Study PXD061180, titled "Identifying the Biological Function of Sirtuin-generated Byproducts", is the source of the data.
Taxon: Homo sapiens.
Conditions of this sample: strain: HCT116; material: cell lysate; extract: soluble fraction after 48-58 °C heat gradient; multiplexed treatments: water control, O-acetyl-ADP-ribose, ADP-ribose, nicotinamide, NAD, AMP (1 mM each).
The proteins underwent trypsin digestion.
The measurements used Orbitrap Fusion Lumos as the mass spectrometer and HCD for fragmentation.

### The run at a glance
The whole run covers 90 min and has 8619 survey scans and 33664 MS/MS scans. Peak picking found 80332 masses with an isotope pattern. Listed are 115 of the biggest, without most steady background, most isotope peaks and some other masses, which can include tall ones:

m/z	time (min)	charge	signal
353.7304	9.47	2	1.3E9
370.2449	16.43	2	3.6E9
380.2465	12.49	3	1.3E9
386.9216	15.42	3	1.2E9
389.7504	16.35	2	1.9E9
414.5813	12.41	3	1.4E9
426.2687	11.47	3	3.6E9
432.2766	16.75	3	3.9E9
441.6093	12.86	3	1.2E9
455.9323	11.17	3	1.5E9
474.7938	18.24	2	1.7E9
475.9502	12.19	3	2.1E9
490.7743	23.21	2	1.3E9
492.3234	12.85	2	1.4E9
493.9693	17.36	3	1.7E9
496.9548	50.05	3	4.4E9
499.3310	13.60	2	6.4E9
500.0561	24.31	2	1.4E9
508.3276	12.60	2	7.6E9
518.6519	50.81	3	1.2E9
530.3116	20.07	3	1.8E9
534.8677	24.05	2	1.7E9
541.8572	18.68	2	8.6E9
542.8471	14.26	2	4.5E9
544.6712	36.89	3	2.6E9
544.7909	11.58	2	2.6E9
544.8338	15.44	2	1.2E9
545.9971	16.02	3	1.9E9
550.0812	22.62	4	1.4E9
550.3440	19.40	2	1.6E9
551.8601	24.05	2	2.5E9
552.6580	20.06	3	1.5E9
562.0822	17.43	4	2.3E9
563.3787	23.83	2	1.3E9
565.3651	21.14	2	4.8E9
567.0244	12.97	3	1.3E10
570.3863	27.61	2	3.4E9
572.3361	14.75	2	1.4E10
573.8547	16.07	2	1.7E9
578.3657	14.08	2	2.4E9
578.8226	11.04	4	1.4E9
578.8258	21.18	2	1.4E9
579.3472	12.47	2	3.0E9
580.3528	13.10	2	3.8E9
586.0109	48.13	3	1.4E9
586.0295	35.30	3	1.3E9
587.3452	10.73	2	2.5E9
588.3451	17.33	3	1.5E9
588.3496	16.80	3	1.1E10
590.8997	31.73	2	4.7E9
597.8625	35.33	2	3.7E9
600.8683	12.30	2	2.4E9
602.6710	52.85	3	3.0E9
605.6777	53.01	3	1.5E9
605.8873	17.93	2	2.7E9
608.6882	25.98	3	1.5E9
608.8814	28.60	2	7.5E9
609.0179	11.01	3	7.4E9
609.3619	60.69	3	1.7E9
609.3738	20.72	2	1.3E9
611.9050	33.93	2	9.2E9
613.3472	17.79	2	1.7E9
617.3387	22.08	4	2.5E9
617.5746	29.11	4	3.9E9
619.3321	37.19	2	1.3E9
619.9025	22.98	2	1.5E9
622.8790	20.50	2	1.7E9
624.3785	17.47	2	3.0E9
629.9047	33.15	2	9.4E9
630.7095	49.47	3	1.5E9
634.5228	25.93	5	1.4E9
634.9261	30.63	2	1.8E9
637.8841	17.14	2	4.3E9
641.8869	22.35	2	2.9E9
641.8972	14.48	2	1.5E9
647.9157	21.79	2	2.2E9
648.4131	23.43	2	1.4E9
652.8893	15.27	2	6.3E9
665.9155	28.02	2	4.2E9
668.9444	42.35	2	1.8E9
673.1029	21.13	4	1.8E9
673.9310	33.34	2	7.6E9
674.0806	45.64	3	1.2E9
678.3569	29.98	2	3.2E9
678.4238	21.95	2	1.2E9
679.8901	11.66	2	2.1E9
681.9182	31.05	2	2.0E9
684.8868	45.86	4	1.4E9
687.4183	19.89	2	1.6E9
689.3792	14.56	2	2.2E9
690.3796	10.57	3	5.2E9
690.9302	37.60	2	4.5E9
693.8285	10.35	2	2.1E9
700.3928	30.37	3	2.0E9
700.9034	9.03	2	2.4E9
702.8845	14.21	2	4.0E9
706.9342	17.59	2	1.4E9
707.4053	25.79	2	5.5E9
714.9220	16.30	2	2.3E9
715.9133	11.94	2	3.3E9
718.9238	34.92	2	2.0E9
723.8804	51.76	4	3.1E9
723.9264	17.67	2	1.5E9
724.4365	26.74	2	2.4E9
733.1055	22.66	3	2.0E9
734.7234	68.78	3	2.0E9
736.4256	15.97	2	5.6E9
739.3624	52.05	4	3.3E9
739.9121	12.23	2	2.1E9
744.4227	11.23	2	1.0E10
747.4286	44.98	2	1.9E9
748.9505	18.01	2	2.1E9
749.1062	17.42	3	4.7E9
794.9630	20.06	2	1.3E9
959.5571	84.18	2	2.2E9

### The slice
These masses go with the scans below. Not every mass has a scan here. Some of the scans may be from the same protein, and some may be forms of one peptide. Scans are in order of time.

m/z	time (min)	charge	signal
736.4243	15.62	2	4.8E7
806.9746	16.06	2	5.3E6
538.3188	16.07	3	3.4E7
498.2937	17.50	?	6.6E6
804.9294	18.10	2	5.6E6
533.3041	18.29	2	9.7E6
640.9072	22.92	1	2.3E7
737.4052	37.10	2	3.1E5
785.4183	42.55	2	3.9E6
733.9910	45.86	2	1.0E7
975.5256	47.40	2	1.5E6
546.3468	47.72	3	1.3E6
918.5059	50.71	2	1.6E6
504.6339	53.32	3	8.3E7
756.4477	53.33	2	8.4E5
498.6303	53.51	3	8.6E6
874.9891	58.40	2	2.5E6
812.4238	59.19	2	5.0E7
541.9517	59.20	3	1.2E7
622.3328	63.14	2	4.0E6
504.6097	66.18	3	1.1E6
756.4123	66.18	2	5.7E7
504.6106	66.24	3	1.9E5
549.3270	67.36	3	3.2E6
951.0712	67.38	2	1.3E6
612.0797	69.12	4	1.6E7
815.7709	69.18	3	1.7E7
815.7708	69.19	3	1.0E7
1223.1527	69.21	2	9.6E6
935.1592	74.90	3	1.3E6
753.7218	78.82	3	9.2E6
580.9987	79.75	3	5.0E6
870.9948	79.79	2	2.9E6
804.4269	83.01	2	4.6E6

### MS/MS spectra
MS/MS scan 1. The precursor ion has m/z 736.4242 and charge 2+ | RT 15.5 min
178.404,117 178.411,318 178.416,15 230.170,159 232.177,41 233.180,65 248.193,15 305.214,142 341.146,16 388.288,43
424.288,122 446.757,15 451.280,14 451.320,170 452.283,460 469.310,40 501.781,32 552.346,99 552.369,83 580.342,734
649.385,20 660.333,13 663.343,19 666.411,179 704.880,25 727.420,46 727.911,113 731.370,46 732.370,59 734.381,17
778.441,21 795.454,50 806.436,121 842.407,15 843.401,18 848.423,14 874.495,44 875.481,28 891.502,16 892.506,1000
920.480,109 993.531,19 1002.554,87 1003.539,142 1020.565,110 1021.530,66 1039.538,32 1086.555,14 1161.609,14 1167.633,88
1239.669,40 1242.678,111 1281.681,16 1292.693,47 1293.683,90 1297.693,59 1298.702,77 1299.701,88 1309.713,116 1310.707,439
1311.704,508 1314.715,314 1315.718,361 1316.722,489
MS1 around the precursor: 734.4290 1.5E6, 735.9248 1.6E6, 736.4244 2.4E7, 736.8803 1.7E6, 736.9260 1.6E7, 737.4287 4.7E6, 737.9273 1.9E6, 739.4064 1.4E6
Candidates, best first:
- [TMTpro]-FQPENTK[TMTpro] (confidence 99%)
Explained peaks:
intact tag 305.214
int PEN 341.146
a_1 424.288
y_5^2 446.757
y_1 451.320
b_1 452.283
y_6-18^2 501.781
a_2 552.346
y_2 552.369
b_2 580.342
y_3-17 649.385
y_3 666.411
precursor-18^2 727.420
precursor-17^2 727.911
a_4 778.441
y_4 795.454
b_4 806.436
y_5-18 874.495
y_5-17 875.481
y_5 892.506
b_5 920.480
a_6 993.531
y_6-18 1002.554
y_6-17 1003.539
y_6 1020.565
b_6 1021.530

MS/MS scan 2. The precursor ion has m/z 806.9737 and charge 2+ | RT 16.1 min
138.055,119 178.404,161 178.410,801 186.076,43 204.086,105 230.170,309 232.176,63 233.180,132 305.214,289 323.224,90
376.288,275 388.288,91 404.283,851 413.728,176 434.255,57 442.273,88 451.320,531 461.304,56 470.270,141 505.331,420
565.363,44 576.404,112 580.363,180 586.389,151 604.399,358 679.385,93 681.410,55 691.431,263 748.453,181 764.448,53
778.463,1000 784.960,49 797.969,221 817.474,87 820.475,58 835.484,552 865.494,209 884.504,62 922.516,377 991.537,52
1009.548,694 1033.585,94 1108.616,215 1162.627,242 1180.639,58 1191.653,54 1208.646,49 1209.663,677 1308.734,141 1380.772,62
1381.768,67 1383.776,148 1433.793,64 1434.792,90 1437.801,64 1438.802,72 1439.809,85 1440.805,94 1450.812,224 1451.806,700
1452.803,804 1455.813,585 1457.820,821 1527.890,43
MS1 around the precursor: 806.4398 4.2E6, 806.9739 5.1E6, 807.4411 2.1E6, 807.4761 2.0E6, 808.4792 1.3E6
Candidates, best first:
- [TMTpro]-VTVSGSPTEK[TMTpro] (confidence 99%)
Explained peaks:
intact tag 305.214
a_1 376.288
b_1 404.283
y_1 451.320
b_2 505.331
a_3 576.404
y_2 580.363
b_3-18 586.389
b_3 604.399
y_3 681.410
b_4 691.431
b_5 748.453
y_4 778.463
precursor-18^2 797.969
b_6-18 817.474
b_6 835.484
y_5 865.494
y_6 922.516
y_7-18 991.537
y_7 1009.548
b_8 1033.585
y_8 1108.616
b_9 1162.627
y_9-18 1191.653
y_9 1209.663

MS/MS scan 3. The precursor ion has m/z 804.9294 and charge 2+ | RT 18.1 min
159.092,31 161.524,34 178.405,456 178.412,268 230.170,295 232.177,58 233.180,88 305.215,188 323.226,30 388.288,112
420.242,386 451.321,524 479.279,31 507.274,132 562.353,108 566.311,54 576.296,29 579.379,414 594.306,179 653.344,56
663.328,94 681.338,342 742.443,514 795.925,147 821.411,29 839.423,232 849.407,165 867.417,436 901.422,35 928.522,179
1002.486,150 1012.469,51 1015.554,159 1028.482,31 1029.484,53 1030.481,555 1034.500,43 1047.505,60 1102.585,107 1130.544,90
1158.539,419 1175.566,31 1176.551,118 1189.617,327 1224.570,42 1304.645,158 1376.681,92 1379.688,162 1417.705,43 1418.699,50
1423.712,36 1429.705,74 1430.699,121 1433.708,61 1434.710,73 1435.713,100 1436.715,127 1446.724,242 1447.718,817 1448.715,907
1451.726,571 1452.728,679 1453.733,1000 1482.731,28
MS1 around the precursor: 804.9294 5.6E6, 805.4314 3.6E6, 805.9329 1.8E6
Candidates, best first:
- [TMTpro]-DSSSWYQK[TMTpro] (confidence 99%)
Explained peaks:
immonium W 159.092
intact tag 305.215
b_1 420.242
y_1 451.321
a_2 479.279
b_2 507.274
y_2-17 562.353
a_3 566.311
b_3-18 576.296
y_2 579.379
b_3 594.306
a_4 653.344
b_4-18 663.328
b_4 681.338
y_3 742.443
precursor-18^2 795.925
a_5 839.423
b_5-18 849.407
b_5 867.417
y_4 928.522
a_6 1002.486
b_6-18 1012.469
y_5 1015.554
b_6 1030.481
y_6 1102.585
a_7 1130.544
b_7 1158.539
y_7 1189.617

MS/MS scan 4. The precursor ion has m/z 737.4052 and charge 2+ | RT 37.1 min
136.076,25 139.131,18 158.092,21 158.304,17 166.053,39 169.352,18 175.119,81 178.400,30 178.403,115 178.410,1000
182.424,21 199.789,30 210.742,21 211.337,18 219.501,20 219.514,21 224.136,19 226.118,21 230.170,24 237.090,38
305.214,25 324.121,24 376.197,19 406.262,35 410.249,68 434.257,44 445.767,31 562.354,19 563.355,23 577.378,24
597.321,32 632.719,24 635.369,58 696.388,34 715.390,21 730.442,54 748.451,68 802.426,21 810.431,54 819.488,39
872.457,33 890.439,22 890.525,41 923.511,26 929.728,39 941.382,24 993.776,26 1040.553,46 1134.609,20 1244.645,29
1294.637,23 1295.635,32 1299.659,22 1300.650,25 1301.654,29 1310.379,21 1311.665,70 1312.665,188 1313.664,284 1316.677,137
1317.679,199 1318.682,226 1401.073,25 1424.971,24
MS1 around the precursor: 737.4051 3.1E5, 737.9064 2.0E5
Candidates, best first:
- [TMTpro]-EYVNIQTFR (confidence 75%)
Explained peaks:
immonium Y 136.076
y_1-17 158.092
y_1 175.119
intact tag 305.214
a_1 406.262
b_1 434.257
b_2 597.321
b_3 696.388
b_4 810.431
b_5 923.511
y_8 1040.553
b_7-18 1134.609

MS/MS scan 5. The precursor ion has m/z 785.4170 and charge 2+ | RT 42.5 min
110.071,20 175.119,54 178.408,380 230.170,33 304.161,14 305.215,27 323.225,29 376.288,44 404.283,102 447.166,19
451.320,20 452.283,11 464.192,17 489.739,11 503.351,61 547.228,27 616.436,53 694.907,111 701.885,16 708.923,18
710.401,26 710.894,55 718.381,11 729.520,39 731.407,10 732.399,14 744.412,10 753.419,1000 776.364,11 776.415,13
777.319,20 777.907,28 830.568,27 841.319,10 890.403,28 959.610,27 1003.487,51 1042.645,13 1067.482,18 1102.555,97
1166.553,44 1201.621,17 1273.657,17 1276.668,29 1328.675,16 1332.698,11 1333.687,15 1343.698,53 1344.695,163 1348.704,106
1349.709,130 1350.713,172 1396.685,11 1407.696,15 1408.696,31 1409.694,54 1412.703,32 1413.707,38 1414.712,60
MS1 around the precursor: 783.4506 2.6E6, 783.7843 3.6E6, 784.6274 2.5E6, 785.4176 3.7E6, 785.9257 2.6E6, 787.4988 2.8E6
Candidates, best first:
- [TMTpro]-VVLLTEM[Oxidation]C[Carbamidomethyl]ER (confidence 99%)
Explained peaks:
y_1 175.119
y_2 304.161
intact tag 305.215
a_1 376.288
b_1 404.283
y_3-17 447.166
y_3 464.192
b_2 503.351
y_4-64 547.228
b_3 616.436
b_4 729.520
precursor-64^2 753.419
precursor-18^2 776.415
y_6-64 777.319
b_5 830.568
y_6 841.319
y_7-64 890.403
b_6 959.610
y_8-64 1003.487
b_7-64 1042.645
y_8 1067.482
y_9-64 1102.555
y_9 1166.553

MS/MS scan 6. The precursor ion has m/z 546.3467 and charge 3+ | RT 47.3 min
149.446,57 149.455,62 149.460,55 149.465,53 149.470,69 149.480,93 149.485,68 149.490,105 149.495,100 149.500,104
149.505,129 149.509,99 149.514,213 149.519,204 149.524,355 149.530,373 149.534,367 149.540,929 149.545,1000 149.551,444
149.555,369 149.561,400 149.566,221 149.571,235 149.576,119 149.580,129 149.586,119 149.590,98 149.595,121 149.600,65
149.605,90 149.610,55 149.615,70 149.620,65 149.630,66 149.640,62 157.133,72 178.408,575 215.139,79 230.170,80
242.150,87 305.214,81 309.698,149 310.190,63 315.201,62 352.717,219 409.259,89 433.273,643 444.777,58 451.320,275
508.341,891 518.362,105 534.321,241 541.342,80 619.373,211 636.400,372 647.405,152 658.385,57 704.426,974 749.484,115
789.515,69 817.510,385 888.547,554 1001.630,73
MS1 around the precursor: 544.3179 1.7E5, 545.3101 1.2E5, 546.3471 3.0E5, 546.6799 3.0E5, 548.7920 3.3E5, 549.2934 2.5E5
Candidates, best first:
- [TMTpro]-QTIGLALQGK[TMTpro] (confidence 99%)
Explained peaks:
int GLA 242.150
intact tag 305.214
y_3-17^2 310.190
b_1 433.273
y_1 451.320
y_2 508.341
b_2 534.321
y_3-17 619.373
y_3 636.400
b_3 647.405
b_4 704.426
y_4 749.484
a_5 789.515
b_5 817.510
b_6 888.547
b_7 1001.630

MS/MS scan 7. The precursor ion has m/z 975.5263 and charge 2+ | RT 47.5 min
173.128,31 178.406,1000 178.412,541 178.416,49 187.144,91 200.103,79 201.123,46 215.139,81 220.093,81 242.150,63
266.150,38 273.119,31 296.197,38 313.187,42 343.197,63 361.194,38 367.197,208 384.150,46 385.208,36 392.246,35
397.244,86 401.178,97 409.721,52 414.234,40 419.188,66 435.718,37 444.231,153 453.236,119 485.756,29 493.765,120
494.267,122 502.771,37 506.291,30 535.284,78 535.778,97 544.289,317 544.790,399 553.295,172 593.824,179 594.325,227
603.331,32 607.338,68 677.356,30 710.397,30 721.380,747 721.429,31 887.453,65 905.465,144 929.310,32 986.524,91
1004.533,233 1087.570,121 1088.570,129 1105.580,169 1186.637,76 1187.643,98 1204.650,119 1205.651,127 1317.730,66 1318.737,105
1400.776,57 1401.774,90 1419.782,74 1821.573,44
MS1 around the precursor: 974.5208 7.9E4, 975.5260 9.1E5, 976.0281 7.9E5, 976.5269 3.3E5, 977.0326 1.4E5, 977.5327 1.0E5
Candidates, best first:
- [TMTpro]-SNTNPSVTVITIQASN (confidence 99%)
Explained peaks:
y_2 220.093
y_3-18 273.119
int IQA 313.187
int TIQ 343.197
int PSVT 385.208
b_1 392.246
y_4-18 401.178
int TIQA 414.234
y_4 419.188
b_2 506.291
b_3 607.338
b_4 721.380
b_6-18 887.453
b_6 905.465
b_7-18 986.524
b_7 1004.533
b_8-18 1087.570
b_8-18 iso1 1088.570
b_8 1105.580
b_9-18 1186.637
b_9-18 iso1 1187.643
b_9 1204.650
b_9 iso1 1205.651
b_10 1317.730
b_10 iso1 1318.737
b_11-18 1400.776
b_11-18 iso1 1401.774

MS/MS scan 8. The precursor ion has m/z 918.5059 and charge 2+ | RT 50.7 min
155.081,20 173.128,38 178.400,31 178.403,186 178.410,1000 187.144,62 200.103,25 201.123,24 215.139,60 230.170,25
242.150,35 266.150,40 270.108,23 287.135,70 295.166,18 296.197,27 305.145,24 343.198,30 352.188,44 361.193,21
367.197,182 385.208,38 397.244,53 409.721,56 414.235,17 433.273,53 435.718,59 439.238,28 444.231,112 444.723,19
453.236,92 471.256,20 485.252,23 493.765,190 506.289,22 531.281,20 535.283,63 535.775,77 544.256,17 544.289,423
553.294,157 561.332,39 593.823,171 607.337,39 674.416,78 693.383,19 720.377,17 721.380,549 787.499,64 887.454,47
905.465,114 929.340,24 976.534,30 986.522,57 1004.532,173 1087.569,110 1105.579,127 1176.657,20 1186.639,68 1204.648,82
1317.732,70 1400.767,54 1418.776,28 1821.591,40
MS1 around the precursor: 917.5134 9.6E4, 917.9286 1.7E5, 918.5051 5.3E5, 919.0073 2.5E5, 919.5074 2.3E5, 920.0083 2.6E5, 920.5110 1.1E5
Against scan 7, the neutral mass is about 114.04 Da lighter. Shared peaks include that scan's b_2, b_3, b_4, b_6, b_7, b_8, b_9 and b_10. Moved by the same mass: scan 7's y_4 to 305.145 (y_3 here).
Candidates, best first:
- [TMTpro]-SNTNPSVTVITIQAS (confidence 99%)
Explained peaks:
y_3-18 287.135
y_3 305.145
int TIQ 343.198
int PSVT 385.208
int TIQA 414.235
b_2 506.289
b_3 607.337
a_4 693.383
b_4 721.380
b_6-18 887.454
b_6 905.465
a_7 976.534
b_7-18 986.522
b_7 1004.532
b_8-18 1087.569
b_8 1105.579
a_9 1176.657
b_9-18 1186.639
b_9 1204.648
b_10 1317.732
b_11-18 1400.767
b_11 1418.776

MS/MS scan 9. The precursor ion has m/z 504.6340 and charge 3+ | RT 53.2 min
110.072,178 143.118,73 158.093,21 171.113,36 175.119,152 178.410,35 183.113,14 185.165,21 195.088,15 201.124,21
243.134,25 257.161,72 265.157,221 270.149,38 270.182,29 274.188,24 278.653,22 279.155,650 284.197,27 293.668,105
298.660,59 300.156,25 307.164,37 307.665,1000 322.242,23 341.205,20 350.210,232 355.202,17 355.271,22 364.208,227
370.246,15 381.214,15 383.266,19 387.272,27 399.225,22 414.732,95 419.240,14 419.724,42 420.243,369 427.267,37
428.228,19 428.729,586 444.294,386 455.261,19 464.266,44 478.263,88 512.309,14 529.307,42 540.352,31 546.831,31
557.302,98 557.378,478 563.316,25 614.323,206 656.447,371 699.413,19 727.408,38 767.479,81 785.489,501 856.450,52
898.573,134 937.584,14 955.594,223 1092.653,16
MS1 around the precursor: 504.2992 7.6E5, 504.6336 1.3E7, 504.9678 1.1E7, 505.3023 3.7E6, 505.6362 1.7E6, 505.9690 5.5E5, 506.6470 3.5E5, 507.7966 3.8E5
Candidates, best first:
- [TMTpro]-DHGLEVLGLVR (confidence 99%)
Explained peaks:
immonium H 110.072
int GL-28 143.118
y_1-17 158.093
int GL 171.113
y_1 175.119
int HG 195.088
int LE 243.134
y_2-17 257.161
b_2-18^2 270.149
int VLG 270.182
y_2 274.188
b_2^2 279.155
int LGL 284.197
b_3-18^2 298.660
int GLE 300.156
b_3^2 307.665
b_4-18^2 355.202
b_4^2 364.208
y_3-17 370.246
int VLGL 383.266
y_3 387.272
int GLEV 399.225
b_5-18^2 419.724
b_1 420.243
y_4-17 427.267
b_5^2 428.729
y_4 444.294
b_6^2 478.263
a_2 529.307
y_5-17 540.352
y_10^2 546.831
b_2 557.302
y_5 557.378
b_8^2 563.316
b_3 614.323
y_6 656.447
a_4 699.413
b_4 727.408
y_7-18 767.479
y_7 785.489
b_5 856.450
y_8 898.573
y_9-18 937.584
y_9 955.594
y_10 1092.653

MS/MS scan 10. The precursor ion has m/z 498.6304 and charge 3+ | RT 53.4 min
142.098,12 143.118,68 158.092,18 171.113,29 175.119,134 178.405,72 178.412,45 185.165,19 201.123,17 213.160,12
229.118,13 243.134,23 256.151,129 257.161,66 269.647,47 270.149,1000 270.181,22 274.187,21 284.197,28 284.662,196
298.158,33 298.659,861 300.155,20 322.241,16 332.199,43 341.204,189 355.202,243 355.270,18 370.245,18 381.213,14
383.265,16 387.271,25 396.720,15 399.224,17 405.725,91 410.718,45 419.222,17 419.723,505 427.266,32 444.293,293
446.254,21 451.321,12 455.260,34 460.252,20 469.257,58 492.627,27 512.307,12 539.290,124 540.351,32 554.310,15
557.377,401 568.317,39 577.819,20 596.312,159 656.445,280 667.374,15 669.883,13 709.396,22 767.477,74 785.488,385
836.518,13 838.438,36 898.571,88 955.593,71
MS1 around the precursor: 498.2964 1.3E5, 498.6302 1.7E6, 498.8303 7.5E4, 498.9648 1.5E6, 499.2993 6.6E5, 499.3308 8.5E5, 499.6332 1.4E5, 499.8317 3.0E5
Relative to scan 9, this peptide measures about 18.01 Da lighter. The peaks in common include scan 9's y_2, y_3, y_4, y_5, y_6, y_7, y_8 and y_9. Moved by the same mass, divided by the ion's charge: that scan's b_2 to 539.290, b_2^2 to 270.149, b_3 to 596.312, b_3^2 to 298.659, b_4 to 709.396.
Candidates, best first:
- [TMTpro]-D[Dehydrated]HGLEVLGLVR (confidence 90%)
Explained peaks:
int GL-28 143.118
y_1-17 158.092
int GL 171.113
y_1 175.119
int VL-28 185.165
int EV-28 201.123
int VL 213.160
int EV 229.118
int LE 243.134
y_2-17 257.161
b_2^2 270.149
int VLG 270.181
y_2 274.187
int LGL 284.197
b_3^2 298.659
int GLE 300.155
b_4^2 355.202
y_3-17 370.245
int VLGL 383.265
y_3 387.271
int GLEV 399.224
b_5-18^2 410.718
b_5^2 419.723
y_4-17 427.266
y_4 444.293
b_6-18^2 460.252
b_6^2 469.257
precursor-18^3 492.627
b_2 539.290
y_5-17 540.351
b_8^2 554.310
y_5 557.377
a_3 568.317
b_3 596.312
y_6 656.445
b_4 709.396
y_7-18 767.477
y_7 785.488
b_5 838.438
y_8 898.571
y_9 955.593

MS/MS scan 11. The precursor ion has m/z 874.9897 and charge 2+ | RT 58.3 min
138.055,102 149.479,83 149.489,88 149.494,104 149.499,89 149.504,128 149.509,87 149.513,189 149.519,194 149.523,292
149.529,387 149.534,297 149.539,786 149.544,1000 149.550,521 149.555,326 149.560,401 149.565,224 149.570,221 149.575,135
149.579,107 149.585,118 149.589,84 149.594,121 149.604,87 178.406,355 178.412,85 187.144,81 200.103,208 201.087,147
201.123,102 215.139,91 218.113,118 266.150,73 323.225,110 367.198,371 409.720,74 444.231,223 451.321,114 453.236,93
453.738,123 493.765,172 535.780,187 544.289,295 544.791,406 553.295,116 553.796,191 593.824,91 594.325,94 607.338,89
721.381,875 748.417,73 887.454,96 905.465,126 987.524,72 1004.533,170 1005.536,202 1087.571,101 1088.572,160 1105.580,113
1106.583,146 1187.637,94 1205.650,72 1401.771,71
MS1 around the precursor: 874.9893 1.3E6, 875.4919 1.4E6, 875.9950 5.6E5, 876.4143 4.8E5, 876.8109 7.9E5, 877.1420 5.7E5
Compared with scan 8, the neutral mass is about 87.03 Da lighter. Recurring here: scan 8's b_3, b_4, b_6, b_7 and b_8. Shifted by that mass: scan 8's y_3 to 218.113 (y_2 here).
Candidates, best first:
- [TMTpro]-SNTNPSVTVITIQA (confidence 90%)
Explained peaks:
y_2-18 200.103
y_2-17 201.087
y_2 218.113
b_3 607.338
b_4 721.381
b_6-18 887.454
b_6 905.465
b_7 1004.533
b_7 iso1 1005.536
b_8-18 1087.571
b_8 1105.580
b_8 iso1 1106.583

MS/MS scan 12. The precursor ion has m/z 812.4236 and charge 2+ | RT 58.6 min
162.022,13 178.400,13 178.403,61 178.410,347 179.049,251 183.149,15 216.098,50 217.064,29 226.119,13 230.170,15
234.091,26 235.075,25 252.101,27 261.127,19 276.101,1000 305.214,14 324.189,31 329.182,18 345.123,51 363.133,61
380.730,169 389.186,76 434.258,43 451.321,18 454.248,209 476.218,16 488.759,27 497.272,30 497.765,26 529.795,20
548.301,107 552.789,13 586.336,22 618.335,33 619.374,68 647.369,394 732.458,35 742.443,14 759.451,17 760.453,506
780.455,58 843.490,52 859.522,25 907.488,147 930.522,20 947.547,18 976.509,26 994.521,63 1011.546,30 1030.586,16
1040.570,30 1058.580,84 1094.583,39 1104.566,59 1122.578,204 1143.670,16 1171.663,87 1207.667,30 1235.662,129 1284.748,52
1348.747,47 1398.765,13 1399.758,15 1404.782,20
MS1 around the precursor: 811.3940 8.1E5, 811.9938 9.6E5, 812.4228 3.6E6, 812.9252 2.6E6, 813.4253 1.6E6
Candidates, best first:
- [TMTpro]-ENVIM[Oxidation]SQILPC[Carbamidomethyl] (confidence 99%)
Explained peaks:
y_1 179.049
int SQ 216.098
int M[Oxidation]S-18 217.064
int M[Oxidation]S 235.075
int IM[Oxidation] 261.127
y_2 276.101
intact tag 305.214
int SQI 329.182
int M[Oxidation]SQ-18 345.123
int M[Oxidation]SQ 363.133
y_3 389.186
b_1 434.258
int IM[Oxidation]SQ 476.218
b_2 548.301
a_3 619.374
b_3 647.369
a_4 732.458
b_4-18 742.443
b_4 760.453
b_5-64 843.490
b_5 907.488
b_6-64 930.522
b_6-18 976.509
b_6 994.521
b_7-64 1058.580
a_7 1094.583
b_7-18 1104.566
b_7 1122.578
b_8-64 1171.663
a_8 1207.667
b_8 1235.662
b_9-64 1284.748
b_9 1348.747

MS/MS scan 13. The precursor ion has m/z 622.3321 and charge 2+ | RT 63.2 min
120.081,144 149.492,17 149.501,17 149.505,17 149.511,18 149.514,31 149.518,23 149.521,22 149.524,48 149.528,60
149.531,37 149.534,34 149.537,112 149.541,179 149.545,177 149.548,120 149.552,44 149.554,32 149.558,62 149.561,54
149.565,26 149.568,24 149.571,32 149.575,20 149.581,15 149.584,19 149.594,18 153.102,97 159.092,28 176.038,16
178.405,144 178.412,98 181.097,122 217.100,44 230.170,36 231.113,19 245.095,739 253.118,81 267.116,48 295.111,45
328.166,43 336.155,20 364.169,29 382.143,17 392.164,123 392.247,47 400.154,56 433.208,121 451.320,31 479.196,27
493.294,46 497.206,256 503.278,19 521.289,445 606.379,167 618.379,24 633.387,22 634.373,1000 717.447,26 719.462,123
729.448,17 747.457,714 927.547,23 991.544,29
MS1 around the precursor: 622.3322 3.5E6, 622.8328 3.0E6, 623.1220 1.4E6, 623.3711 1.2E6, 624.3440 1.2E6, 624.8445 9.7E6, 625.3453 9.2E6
Candidates, best first:
- [TMTpro]-SEIIPM[Oxidation]FS (confidence 99%)
Explained peaks:
immonium F 120.081
int PM[Oxidation]-28 217.100
int PM[Oxidation] 245.095
y_2 253.118
int M[Oxidation]F-28 267.116
int M[Oxidation]F 295.111
y_3-64 336.155
y_3-18 382.143
int PM[Oxidation]F 392.164
b_1 392.247
y_3 400.154
y_4-64 433.208
y_4-18 479.196
a_2 493.294
y_4 497.206
b_2-18 503.278
b_2 521.289
a_3 606.379
b_3 634.373
a_4 719.462
b_4-18 729.448
b_4 747.457
b_6-64 927.547
b_6 991.544

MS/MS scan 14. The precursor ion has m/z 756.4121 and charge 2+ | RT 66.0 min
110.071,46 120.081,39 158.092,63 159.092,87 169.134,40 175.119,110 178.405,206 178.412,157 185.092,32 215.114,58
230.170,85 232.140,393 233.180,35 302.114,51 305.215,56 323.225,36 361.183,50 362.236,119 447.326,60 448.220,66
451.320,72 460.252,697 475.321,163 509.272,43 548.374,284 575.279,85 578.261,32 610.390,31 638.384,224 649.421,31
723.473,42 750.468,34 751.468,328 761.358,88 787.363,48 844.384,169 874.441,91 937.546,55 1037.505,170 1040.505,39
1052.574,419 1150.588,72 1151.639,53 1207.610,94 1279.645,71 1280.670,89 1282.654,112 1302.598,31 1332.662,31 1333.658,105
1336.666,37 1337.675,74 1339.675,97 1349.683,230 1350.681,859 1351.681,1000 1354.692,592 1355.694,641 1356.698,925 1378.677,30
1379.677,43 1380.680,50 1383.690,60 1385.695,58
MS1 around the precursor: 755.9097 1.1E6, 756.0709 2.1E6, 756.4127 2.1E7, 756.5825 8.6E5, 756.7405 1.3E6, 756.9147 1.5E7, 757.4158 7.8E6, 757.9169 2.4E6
Candidates, best first:
- [TMTpro]-GIYLWDVEGR (confidence 99%)
Explained peaks:
y_1-17 158.092
immonium W 159.092
y_1 175.119
y_2-17 215.114
y_2 232.140
intact tag 305.215
y_3 361.183
b_1 362.236
a_2 447.326
y_4 460.252
b_2 475.321
y_5 575.279
int YLWD 578.261
a_3 610.390
b_3 638.384
a_4 723.473
b_4 751.468
y_6 761.358
y_7 874.441
b_5 937.546
y_8 1037.505
b_6 1052.574
y_9 1150.588
b_7 1151.639

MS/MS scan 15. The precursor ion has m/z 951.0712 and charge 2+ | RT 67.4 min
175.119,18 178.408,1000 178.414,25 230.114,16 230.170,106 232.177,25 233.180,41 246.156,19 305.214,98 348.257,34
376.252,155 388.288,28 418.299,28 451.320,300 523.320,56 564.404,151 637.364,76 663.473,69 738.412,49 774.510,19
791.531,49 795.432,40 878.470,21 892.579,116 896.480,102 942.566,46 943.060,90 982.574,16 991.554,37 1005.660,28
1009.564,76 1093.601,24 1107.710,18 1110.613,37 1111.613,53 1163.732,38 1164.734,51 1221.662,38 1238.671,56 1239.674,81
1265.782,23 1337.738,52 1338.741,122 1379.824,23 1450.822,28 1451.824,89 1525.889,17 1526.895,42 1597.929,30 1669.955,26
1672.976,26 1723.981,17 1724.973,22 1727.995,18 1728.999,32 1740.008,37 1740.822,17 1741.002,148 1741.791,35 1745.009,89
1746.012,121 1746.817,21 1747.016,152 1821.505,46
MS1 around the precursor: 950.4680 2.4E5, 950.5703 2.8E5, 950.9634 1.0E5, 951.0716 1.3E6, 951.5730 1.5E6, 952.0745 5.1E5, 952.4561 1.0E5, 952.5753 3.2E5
Candidates, best first:
- [TMTpro]-AFNTGTITQVIK[TMTpro] (confidence 99%)
Explained peaks:
intact tag 305.214
a_1 348.257
b_1 376.252
y_1 451.320
b_2 523.320
y_2 564.404
b_3 637.364
y_3 663.473
b_4 738.412
y_4-17 774.510
y_4 791.531
b_5 795.432
b_6-18 878.470
y_5 892.579
b_6 896.480
precursor-17^2 942.566
precursor-17^2 iso1 943.060
b_7-18 991.554
y_6 1005.660
b_7 1009.564
b_8 1110.613
y_8 1163.732
y_8 iso1 1164.734
b_9 1238.671
b_9 iso1 1239.674
b_10 1337.738
b_11 1450.822
y_11 1525.889

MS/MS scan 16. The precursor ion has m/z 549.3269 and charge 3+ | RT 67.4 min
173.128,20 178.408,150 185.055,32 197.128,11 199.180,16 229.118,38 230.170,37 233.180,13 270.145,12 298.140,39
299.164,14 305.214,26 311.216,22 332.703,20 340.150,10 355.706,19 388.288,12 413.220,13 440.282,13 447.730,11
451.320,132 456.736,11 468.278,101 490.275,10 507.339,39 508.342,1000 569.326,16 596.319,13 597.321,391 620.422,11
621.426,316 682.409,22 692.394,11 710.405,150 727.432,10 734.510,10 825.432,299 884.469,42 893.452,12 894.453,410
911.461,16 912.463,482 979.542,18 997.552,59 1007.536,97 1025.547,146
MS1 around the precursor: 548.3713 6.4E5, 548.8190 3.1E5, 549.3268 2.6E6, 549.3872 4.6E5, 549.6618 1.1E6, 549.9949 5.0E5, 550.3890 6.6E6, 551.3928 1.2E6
Candidates, best first:
- [TMTpro]-YEIDSLIGK[TMTpro] (confidence 99%)
Explained peaks:
int ID 229.118
intact tag 305.214
y_3^2 311.216
a_1 440.282
y_1 451.320
b_1 468.278
y_2 508.342
a_2 569.326
b_2 597.321
y_3 621.426
a_3 682.409
b_3-18 692.394
b_3 710.405
y_4 734.510
b_4 825.432
a_5 884.469
b_5-18 894.453
b_5 912.463
a_6 997.552
b_6-18 1007.536
b_6 1025.547

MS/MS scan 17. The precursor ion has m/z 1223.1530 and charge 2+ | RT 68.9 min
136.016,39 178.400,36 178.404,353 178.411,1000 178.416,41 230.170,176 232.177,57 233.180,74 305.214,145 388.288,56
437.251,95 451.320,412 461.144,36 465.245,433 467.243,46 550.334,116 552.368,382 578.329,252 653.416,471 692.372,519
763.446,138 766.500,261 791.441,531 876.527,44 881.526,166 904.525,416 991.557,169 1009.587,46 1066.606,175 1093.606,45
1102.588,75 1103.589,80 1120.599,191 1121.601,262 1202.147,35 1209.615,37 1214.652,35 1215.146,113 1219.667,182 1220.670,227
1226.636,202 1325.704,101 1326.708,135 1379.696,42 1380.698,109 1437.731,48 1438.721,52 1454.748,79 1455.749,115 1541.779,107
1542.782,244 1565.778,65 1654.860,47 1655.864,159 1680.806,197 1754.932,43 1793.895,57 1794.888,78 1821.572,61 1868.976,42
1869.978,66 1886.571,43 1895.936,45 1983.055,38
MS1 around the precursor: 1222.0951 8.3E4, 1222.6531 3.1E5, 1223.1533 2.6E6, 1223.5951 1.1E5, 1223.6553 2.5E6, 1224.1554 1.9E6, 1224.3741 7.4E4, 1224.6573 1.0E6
Candidates, best first:
- [TMTpro]-C[Carbamidomethyl]INVLSEVC[Carbamidomethyl]GQDITTK[TMTpro] (confidence 99%)
Explained peaks:
intact tag 305.214
a_1 437.251
y_1 451.320
int C[Carbamidomethyl]GQD 461.144
b_1 465.245
a_2 550.334
y_2 552.368
b_2 578.329
y_3 653.416
b_3 692.372
a_4 763.446
y_4 766.500
b_4 791.441
a_5 876.527
y_5 881.526
b_5 904.525
b_6 991.557
y_6 1009.587
y_7 1066.606
b_7-18 1102.588
b_7-18 iso1 1103.589
b_7 1120.599
b_7 iso1 1121.601
y_8-17 1209.615
b_8 1219.667
b_8 iso1 1220.670
y_8 1226.636
y_9 1325.704
y_9 iso1 1326.708
b_9 1379.696
y_10-17 1437.731
y_10 1454.748
y_10 iso1 1455.749
y_11 1541.779
y_12 1654.860

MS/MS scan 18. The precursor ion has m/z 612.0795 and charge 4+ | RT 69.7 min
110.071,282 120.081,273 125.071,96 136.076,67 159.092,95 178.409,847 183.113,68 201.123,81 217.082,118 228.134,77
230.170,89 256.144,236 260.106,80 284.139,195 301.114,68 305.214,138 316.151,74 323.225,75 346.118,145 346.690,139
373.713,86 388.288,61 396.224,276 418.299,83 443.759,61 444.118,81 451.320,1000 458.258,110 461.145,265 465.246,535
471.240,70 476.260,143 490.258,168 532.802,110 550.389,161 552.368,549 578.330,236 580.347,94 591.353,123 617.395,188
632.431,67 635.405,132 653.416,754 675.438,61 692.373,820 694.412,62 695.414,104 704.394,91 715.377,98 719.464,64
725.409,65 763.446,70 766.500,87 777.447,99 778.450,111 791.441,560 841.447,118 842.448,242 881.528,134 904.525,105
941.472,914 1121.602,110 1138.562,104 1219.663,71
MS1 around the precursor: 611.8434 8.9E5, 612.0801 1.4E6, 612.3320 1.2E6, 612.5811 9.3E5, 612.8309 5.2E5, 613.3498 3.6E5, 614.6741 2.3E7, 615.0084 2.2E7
Same neutral mass as scan 17, in a different charge state. The peaks in common include scan 17's b_4, b_5, b_8, y_1, y_2, y_3, y_4 and y_5.
Candidates, best first:
- [TMTpro]-C[Carbamidomethyl]INVLSEVC[Carbamidomethyl]GQDITTK[TMTpro] (confidence 99%)
Explained peaks:
int GQD 301.114
intact tag 305.214
int SEV 316.151
int C[Carbamidomethyl]GQ 346.118
y_1 451.320
int C[Carbamidomethyl]GQD 461.145
b_1 465.246
y_2 552.368
b_2 578.330
y_3-18 635.405
y_3 653.416
b_3 692.373
a_4 763.446
y_4 766.500
b_4 791.441
y_5 881.528
b_5 904.525
b_8 1219.663

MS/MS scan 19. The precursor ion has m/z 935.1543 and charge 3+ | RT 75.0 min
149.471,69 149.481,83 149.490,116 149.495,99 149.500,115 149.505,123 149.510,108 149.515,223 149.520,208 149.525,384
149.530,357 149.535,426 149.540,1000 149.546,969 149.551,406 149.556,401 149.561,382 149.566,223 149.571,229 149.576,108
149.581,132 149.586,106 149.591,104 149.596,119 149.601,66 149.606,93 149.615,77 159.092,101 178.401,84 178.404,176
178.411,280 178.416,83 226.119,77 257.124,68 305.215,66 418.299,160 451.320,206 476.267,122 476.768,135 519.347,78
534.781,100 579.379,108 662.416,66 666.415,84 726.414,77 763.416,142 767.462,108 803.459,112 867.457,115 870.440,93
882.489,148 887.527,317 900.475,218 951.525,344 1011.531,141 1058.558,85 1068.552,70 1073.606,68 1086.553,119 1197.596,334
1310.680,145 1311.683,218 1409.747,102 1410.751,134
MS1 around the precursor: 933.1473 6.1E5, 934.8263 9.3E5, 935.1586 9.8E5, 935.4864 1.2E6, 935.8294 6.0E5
Candidates, best first:
- [TMTpro]-ITFTDEGELVQ[Deamidated]QWPQM[Oxidation]QK[TMTpro] (confidence 45%)
- [TMTpro]-ITFTDEGELVQQ[Deamidated]WPQM[Oxidation]QK[TMTpro] (confidence 40%)
Explained peaks, taking the likeliest candidate:
immonium W 159.092
intact tag 305.215
b_1 418.299
y_1 451.320
y_5^2 476.267
y_5^2 iso1 476.768
b_2 519.347
y_2 579.379
y_3-64 662.416
b_3 666.415
y_3 726.414
b_4 767.462
b_5 882.489
y_5-64 887.527
y_5 951.525
b_6 1011.531
b_7 1068.552
y_6-64 1073.606
b_8 1197.596
b_9 1310.680
b_9 iso1 1311.683
b_10 1409.747
b_10 iso1 1410.751

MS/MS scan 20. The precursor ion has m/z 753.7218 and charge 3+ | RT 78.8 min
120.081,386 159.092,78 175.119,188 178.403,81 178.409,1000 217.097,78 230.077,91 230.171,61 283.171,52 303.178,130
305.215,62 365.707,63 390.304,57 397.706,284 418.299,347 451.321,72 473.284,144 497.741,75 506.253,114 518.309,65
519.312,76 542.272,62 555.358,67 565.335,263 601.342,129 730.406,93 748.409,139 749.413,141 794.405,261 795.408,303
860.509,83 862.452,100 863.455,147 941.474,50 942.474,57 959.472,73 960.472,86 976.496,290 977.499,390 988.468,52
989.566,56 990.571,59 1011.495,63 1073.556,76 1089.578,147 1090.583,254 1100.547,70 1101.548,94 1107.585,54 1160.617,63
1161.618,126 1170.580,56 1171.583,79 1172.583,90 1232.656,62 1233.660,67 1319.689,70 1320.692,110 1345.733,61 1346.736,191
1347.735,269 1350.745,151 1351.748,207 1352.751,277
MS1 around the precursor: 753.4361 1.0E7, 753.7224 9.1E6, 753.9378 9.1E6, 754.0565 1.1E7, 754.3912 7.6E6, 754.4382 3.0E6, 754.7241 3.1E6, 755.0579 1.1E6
Candidates, best first:
- [TMTpro]-LM[Oxidation]NDFSAALNNFQAVQR (confidence 99%)
Explained peaks:
immonium F 120.081
y_1 175.119
y_2 303.178
intact tag 305.215
a_1 390.304
b_1 418.299
y_4 473.284
b_2 565.335
y_5 601.342
b_4-64 730.406
y_6 748.409
b_4 794.405
y_7 862.452
b_5 941.474
b_5 iso1 942.474
y_8-17 959.472
y_8-17 iso1 960.472
y_8 976.496
y_9 1089.578
y_10 1160.617
b_8 1170.580
b_8 iso1 1171.583
b_8 iso2 1172.583

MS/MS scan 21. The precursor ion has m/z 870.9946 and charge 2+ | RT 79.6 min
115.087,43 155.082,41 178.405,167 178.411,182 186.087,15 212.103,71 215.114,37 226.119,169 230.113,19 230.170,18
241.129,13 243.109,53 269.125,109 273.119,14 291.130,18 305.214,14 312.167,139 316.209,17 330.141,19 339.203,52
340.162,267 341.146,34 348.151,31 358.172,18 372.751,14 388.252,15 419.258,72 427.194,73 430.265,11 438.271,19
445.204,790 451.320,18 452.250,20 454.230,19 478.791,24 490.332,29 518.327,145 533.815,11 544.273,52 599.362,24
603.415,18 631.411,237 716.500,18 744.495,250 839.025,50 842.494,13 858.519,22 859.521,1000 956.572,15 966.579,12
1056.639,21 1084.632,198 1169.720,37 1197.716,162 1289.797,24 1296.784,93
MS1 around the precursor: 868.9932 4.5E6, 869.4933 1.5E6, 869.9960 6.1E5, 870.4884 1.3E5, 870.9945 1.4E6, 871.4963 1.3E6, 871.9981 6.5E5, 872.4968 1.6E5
Candidates, best first:
- [TMTpro]-NVLLDPQLVPGGGAS (confidence 99%)
Explained peaks:
int PG 155.082
int GGA 186.087
int PGG 212.103
int PQ 226.119
int GGGA 243.109
int PGGG 269.125
y_4-18 273.119
y_4 291.130
intact tag 305.214
y_5-18 330.141
int PQL 339.203
int PGGGA 340.162
int DPQ 341.146
y_5 348.151
b_1 419.258
y_6-18 427.194
int PQLV 438.271
y_6 445.204
int LDPQ 454.230
a_2 490.332
b_2 518.327
y_7 544.273
a_3 603.415
b_3 631.411
a_4 716.500
b_4 744.495
b_5-17 842.494
b_5 859.521
b_6 956.572
a_7 1056.639
b_7 1084.632
a_8 1169.720
b_8 1197.716
b_9 1296.784

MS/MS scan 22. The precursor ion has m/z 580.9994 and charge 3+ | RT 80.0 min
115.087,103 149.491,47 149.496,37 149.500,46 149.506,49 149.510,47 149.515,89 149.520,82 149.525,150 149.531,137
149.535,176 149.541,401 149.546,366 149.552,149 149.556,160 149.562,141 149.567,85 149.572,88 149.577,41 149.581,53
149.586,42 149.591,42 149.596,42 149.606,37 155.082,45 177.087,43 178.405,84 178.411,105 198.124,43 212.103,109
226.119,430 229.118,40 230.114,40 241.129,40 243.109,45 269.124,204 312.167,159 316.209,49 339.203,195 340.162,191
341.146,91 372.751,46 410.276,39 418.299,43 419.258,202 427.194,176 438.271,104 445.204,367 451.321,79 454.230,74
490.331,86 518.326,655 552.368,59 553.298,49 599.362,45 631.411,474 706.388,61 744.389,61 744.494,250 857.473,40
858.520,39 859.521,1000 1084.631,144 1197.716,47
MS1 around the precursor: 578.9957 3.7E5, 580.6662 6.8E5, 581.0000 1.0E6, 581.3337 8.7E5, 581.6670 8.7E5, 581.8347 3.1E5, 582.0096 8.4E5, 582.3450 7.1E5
The same neutral mass as scan 21, at another charge and at about the same time. Recurring here: that scan's b_1, b_2, b_3, b_4, b_5, b_7, b_8 and y_6.
Candidates, best first:
- [TMTpro]-NVLLDPQLVPGGGAS (confidence 99%)
Explained peaks:
y_2 177.087
int PGG 212.103
int GGGA 243.109
int PGGG 269.124
int PQL 339.203
int PGGGA 340.162
int DPQ 341.146
b_1 419.258
y_6-18 427.194
int PQLV 438.271
y_6 445.204
int LDPQ 454.230
a_2 490.331
b_2 518.326
b_3 631.411
b_4 744.494
b_5 859.521
b_7 1084.631
b_8 1197.716

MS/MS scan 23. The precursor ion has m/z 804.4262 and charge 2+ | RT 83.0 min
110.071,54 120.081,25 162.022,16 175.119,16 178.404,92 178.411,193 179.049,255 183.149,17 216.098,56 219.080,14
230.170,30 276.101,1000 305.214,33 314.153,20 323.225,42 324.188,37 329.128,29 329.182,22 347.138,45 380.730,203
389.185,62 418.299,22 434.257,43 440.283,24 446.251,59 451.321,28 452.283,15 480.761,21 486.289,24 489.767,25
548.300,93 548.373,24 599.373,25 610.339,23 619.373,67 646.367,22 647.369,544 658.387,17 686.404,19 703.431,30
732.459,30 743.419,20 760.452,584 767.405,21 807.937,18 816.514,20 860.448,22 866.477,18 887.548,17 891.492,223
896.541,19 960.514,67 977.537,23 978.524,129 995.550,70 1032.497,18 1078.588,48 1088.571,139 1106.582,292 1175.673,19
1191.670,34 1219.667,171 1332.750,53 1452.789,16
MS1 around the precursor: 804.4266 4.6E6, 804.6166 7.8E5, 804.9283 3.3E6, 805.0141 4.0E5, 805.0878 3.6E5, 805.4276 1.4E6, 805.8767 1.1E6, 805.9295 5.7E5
Compared with scan 12, this peptide measures about 15.99 Da lighter. Shared peaks include scan 12's b_1, b_2, b_3, b_4, y_1, y_2 and y_3. Moved by the same mass: scan 12's b_5 to 891.492, b_6 to 978.524, b_7 to 1106.582, b_8 to 1219.667, b_9 to 1332.750.
Candidates, best first:
- [TMTpro]-ENVIMSQILPC[Carbamidomethyl] (confidence 99%)
Explained peaks:
y_1 179.049
int SQ 216.098
int MS 219.080
y_2 276.101
intact tag 305.214
int MSQ-18 329.128
int SQI 329.182
int MSQ 347.138
y_3 389.185
b_1 434.257
b_2 548.300
a_3 619.373
b_3 647.369
a_4 732.459
b_4-17 743.419
b_4 760.452
b_5 891.492
b_6-18 960.514
b_6 978.524
a_7 1078.588
b_7-18 1088.571
b_7 1106.582
a_8 1191.670
b_8 1219.667
b_9 1332.750

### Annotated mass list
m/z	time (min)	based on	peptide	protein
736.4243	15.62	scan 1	[TMTpro]-FQPENTK[TMTpro]	SERPINE2
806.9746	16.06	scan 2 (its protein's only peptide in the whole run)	[TMTpro]-VTVSGSPTEK[TMTpro]	MESD (rests on one peptide)
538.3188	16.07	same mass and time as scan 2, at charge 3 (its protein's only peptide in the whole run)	[TMTpro]-VTVSGSPTEK[TMTpro]	MESD (rests on one peptide)
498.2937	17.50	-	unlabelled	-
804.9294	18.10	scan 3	[TMTpro]-DSSSWYQK[TMTpro]	OCRL
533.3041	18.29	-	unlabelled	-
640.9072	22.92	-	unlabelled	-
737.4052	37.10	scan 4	[TMTpro]-EYVNIQTFR (uncertain)	OCRL, if the peptide is right
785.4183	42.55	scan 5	[TMTpro]-VVLLTEM[Oxidation]C[Carbamidomethyl]ER	AP1G1
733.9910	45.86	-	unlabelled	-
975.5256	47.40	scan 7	[TMTpro]-SNTNPSVTVITIQASN	AP1G1
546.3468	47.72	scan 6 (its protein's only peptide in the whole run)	[TMTpro]-QTIGLALQGK[TMTpro]	DDX10 (rests on one peptide)
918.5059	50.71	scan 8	[TMTpro]-SNTNPSVTVITIQAS	AP1G1
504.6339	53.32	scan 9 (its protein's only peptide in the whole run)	[TMTpro]-DHGLEVLGLVR	NUDT16L1 (or a close relative) (rests on one peptide)
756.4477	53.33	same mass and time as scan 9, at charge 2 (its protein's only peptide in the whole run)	[TMTpro]-DHGLEVLGLVR	NUDT16L1 (or a close relative) (rests on one peptide)
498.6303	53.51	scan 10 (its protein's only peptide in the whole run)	[TMTpro]-D[Dehydrated]HGLEVLGLVR	NUDT16L1 (or a close relative) (rests on one peptide)
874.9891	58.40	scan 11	[TMTpro]-SNTNPSVTVITIQA	AP1G1
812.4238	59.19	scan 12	[TMTpro]-ENVIM[Oxidation]SQILPC[Carbamidomethyl]	PPP2R1A
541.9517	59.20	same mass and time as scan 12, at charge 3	[TMTpro]-ENVIM[Oxidation]SQILPC[Carbamidomethyl]	PPP2R1A
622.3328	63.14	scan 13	[TMTpro]-SEIIPM[Oxidation]FS	PPP2R1A
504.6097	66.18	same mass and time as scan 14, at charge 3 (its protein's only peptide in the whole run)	[TMTpro]-GIYLWDVEGR	OAT (rests on one peptide)
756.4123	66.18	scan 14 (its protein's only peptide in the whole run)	[TMTpro]-GIYLWDVEGR	OAT (rests on one peptide)
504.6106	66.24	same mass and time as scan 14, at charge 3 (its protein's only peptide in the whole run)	[TMTpro]-GIYLWDVEGR	OAT (rests on one peptide)
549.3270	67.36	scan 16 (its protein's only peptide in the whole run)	[TMTpro]-YEIDSLIGK[TMTpro]	DYRK1A (or a close relative) (rests on one peptide)
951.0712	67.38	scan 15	[TMTpro]-AFNTGTITQVIK[TMTpro]	AP1G1
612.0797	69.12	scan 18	[TMTpro]-C[Carbamidomethyl]INVLSEVC[Carbamidomethyl]GQDITTK[TMTpro]	PPP2R1A
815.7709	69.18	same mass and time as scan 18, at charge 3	[TMTpro]-C[Carbamidomethyl]INVLSEVC[Carbamidomethyl]GQDITTK[TMTpro]	PPP2R1A
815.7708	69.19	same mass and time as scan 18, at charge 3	[TMTpro]-C[Carbamidomethyl]INVLSEVC[Carbamidomethyl]GQDITTK[TMTpro]	PPP2R1A
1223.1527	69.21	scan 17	[TMTpro]-C[Carbamidomethyl]INVLSEVC[Carbamidomethyl]GQDITTK[TMTpro]	PPP2R1A
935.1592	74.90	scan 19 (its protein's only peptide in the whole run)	[TMTpro]-ITFTDEGELVQ[Deamidated]QWPQM[Oxidation]QK[TMTpro] (uncertain)	DDX10 (rests on one peptide)
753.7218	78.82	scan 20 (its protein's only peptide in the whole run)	[TMTpro]-LM[Oxidation]NDFSAALNNFQAVQR	STX12 (rests on one peptide)
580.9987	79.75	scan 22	[TMTpro]-NVLLDPQLVPGGGAS	CCT3
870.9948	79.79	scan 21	[TMTpro]-NVLLDPQLVPGGGAS	CCT3
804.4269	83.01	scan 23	[TMTpro]-ENVIMSQILPC[Carbamidomethyl]	PPP2R1A

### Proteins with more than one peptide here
- Scans 5, 7, 8, 11 and 15: 5 peptides of AP-1 complex subunit gamma-1 (AP1G1, O43747). These scans cover residues 195-204, 724-739 and 772-783 of its 822 residues.
- Scans 6 and 19: 2 peptides of Probable ATP-dependent RNA helicase DDX10 (DDX10, Q13206). These scans cover residues 98-107 and 688-705 of its 875 residues.
- Scans 12, 13, 17, 18 and 23: 3 peptides of Serine/threonine-protein phosphatase 2A 65 kDa regulatory subunit A alpha isoform (PPP2R1A, P30153). These scans cover residues 203-210, 319-329 and 504-519 of its 589 residues.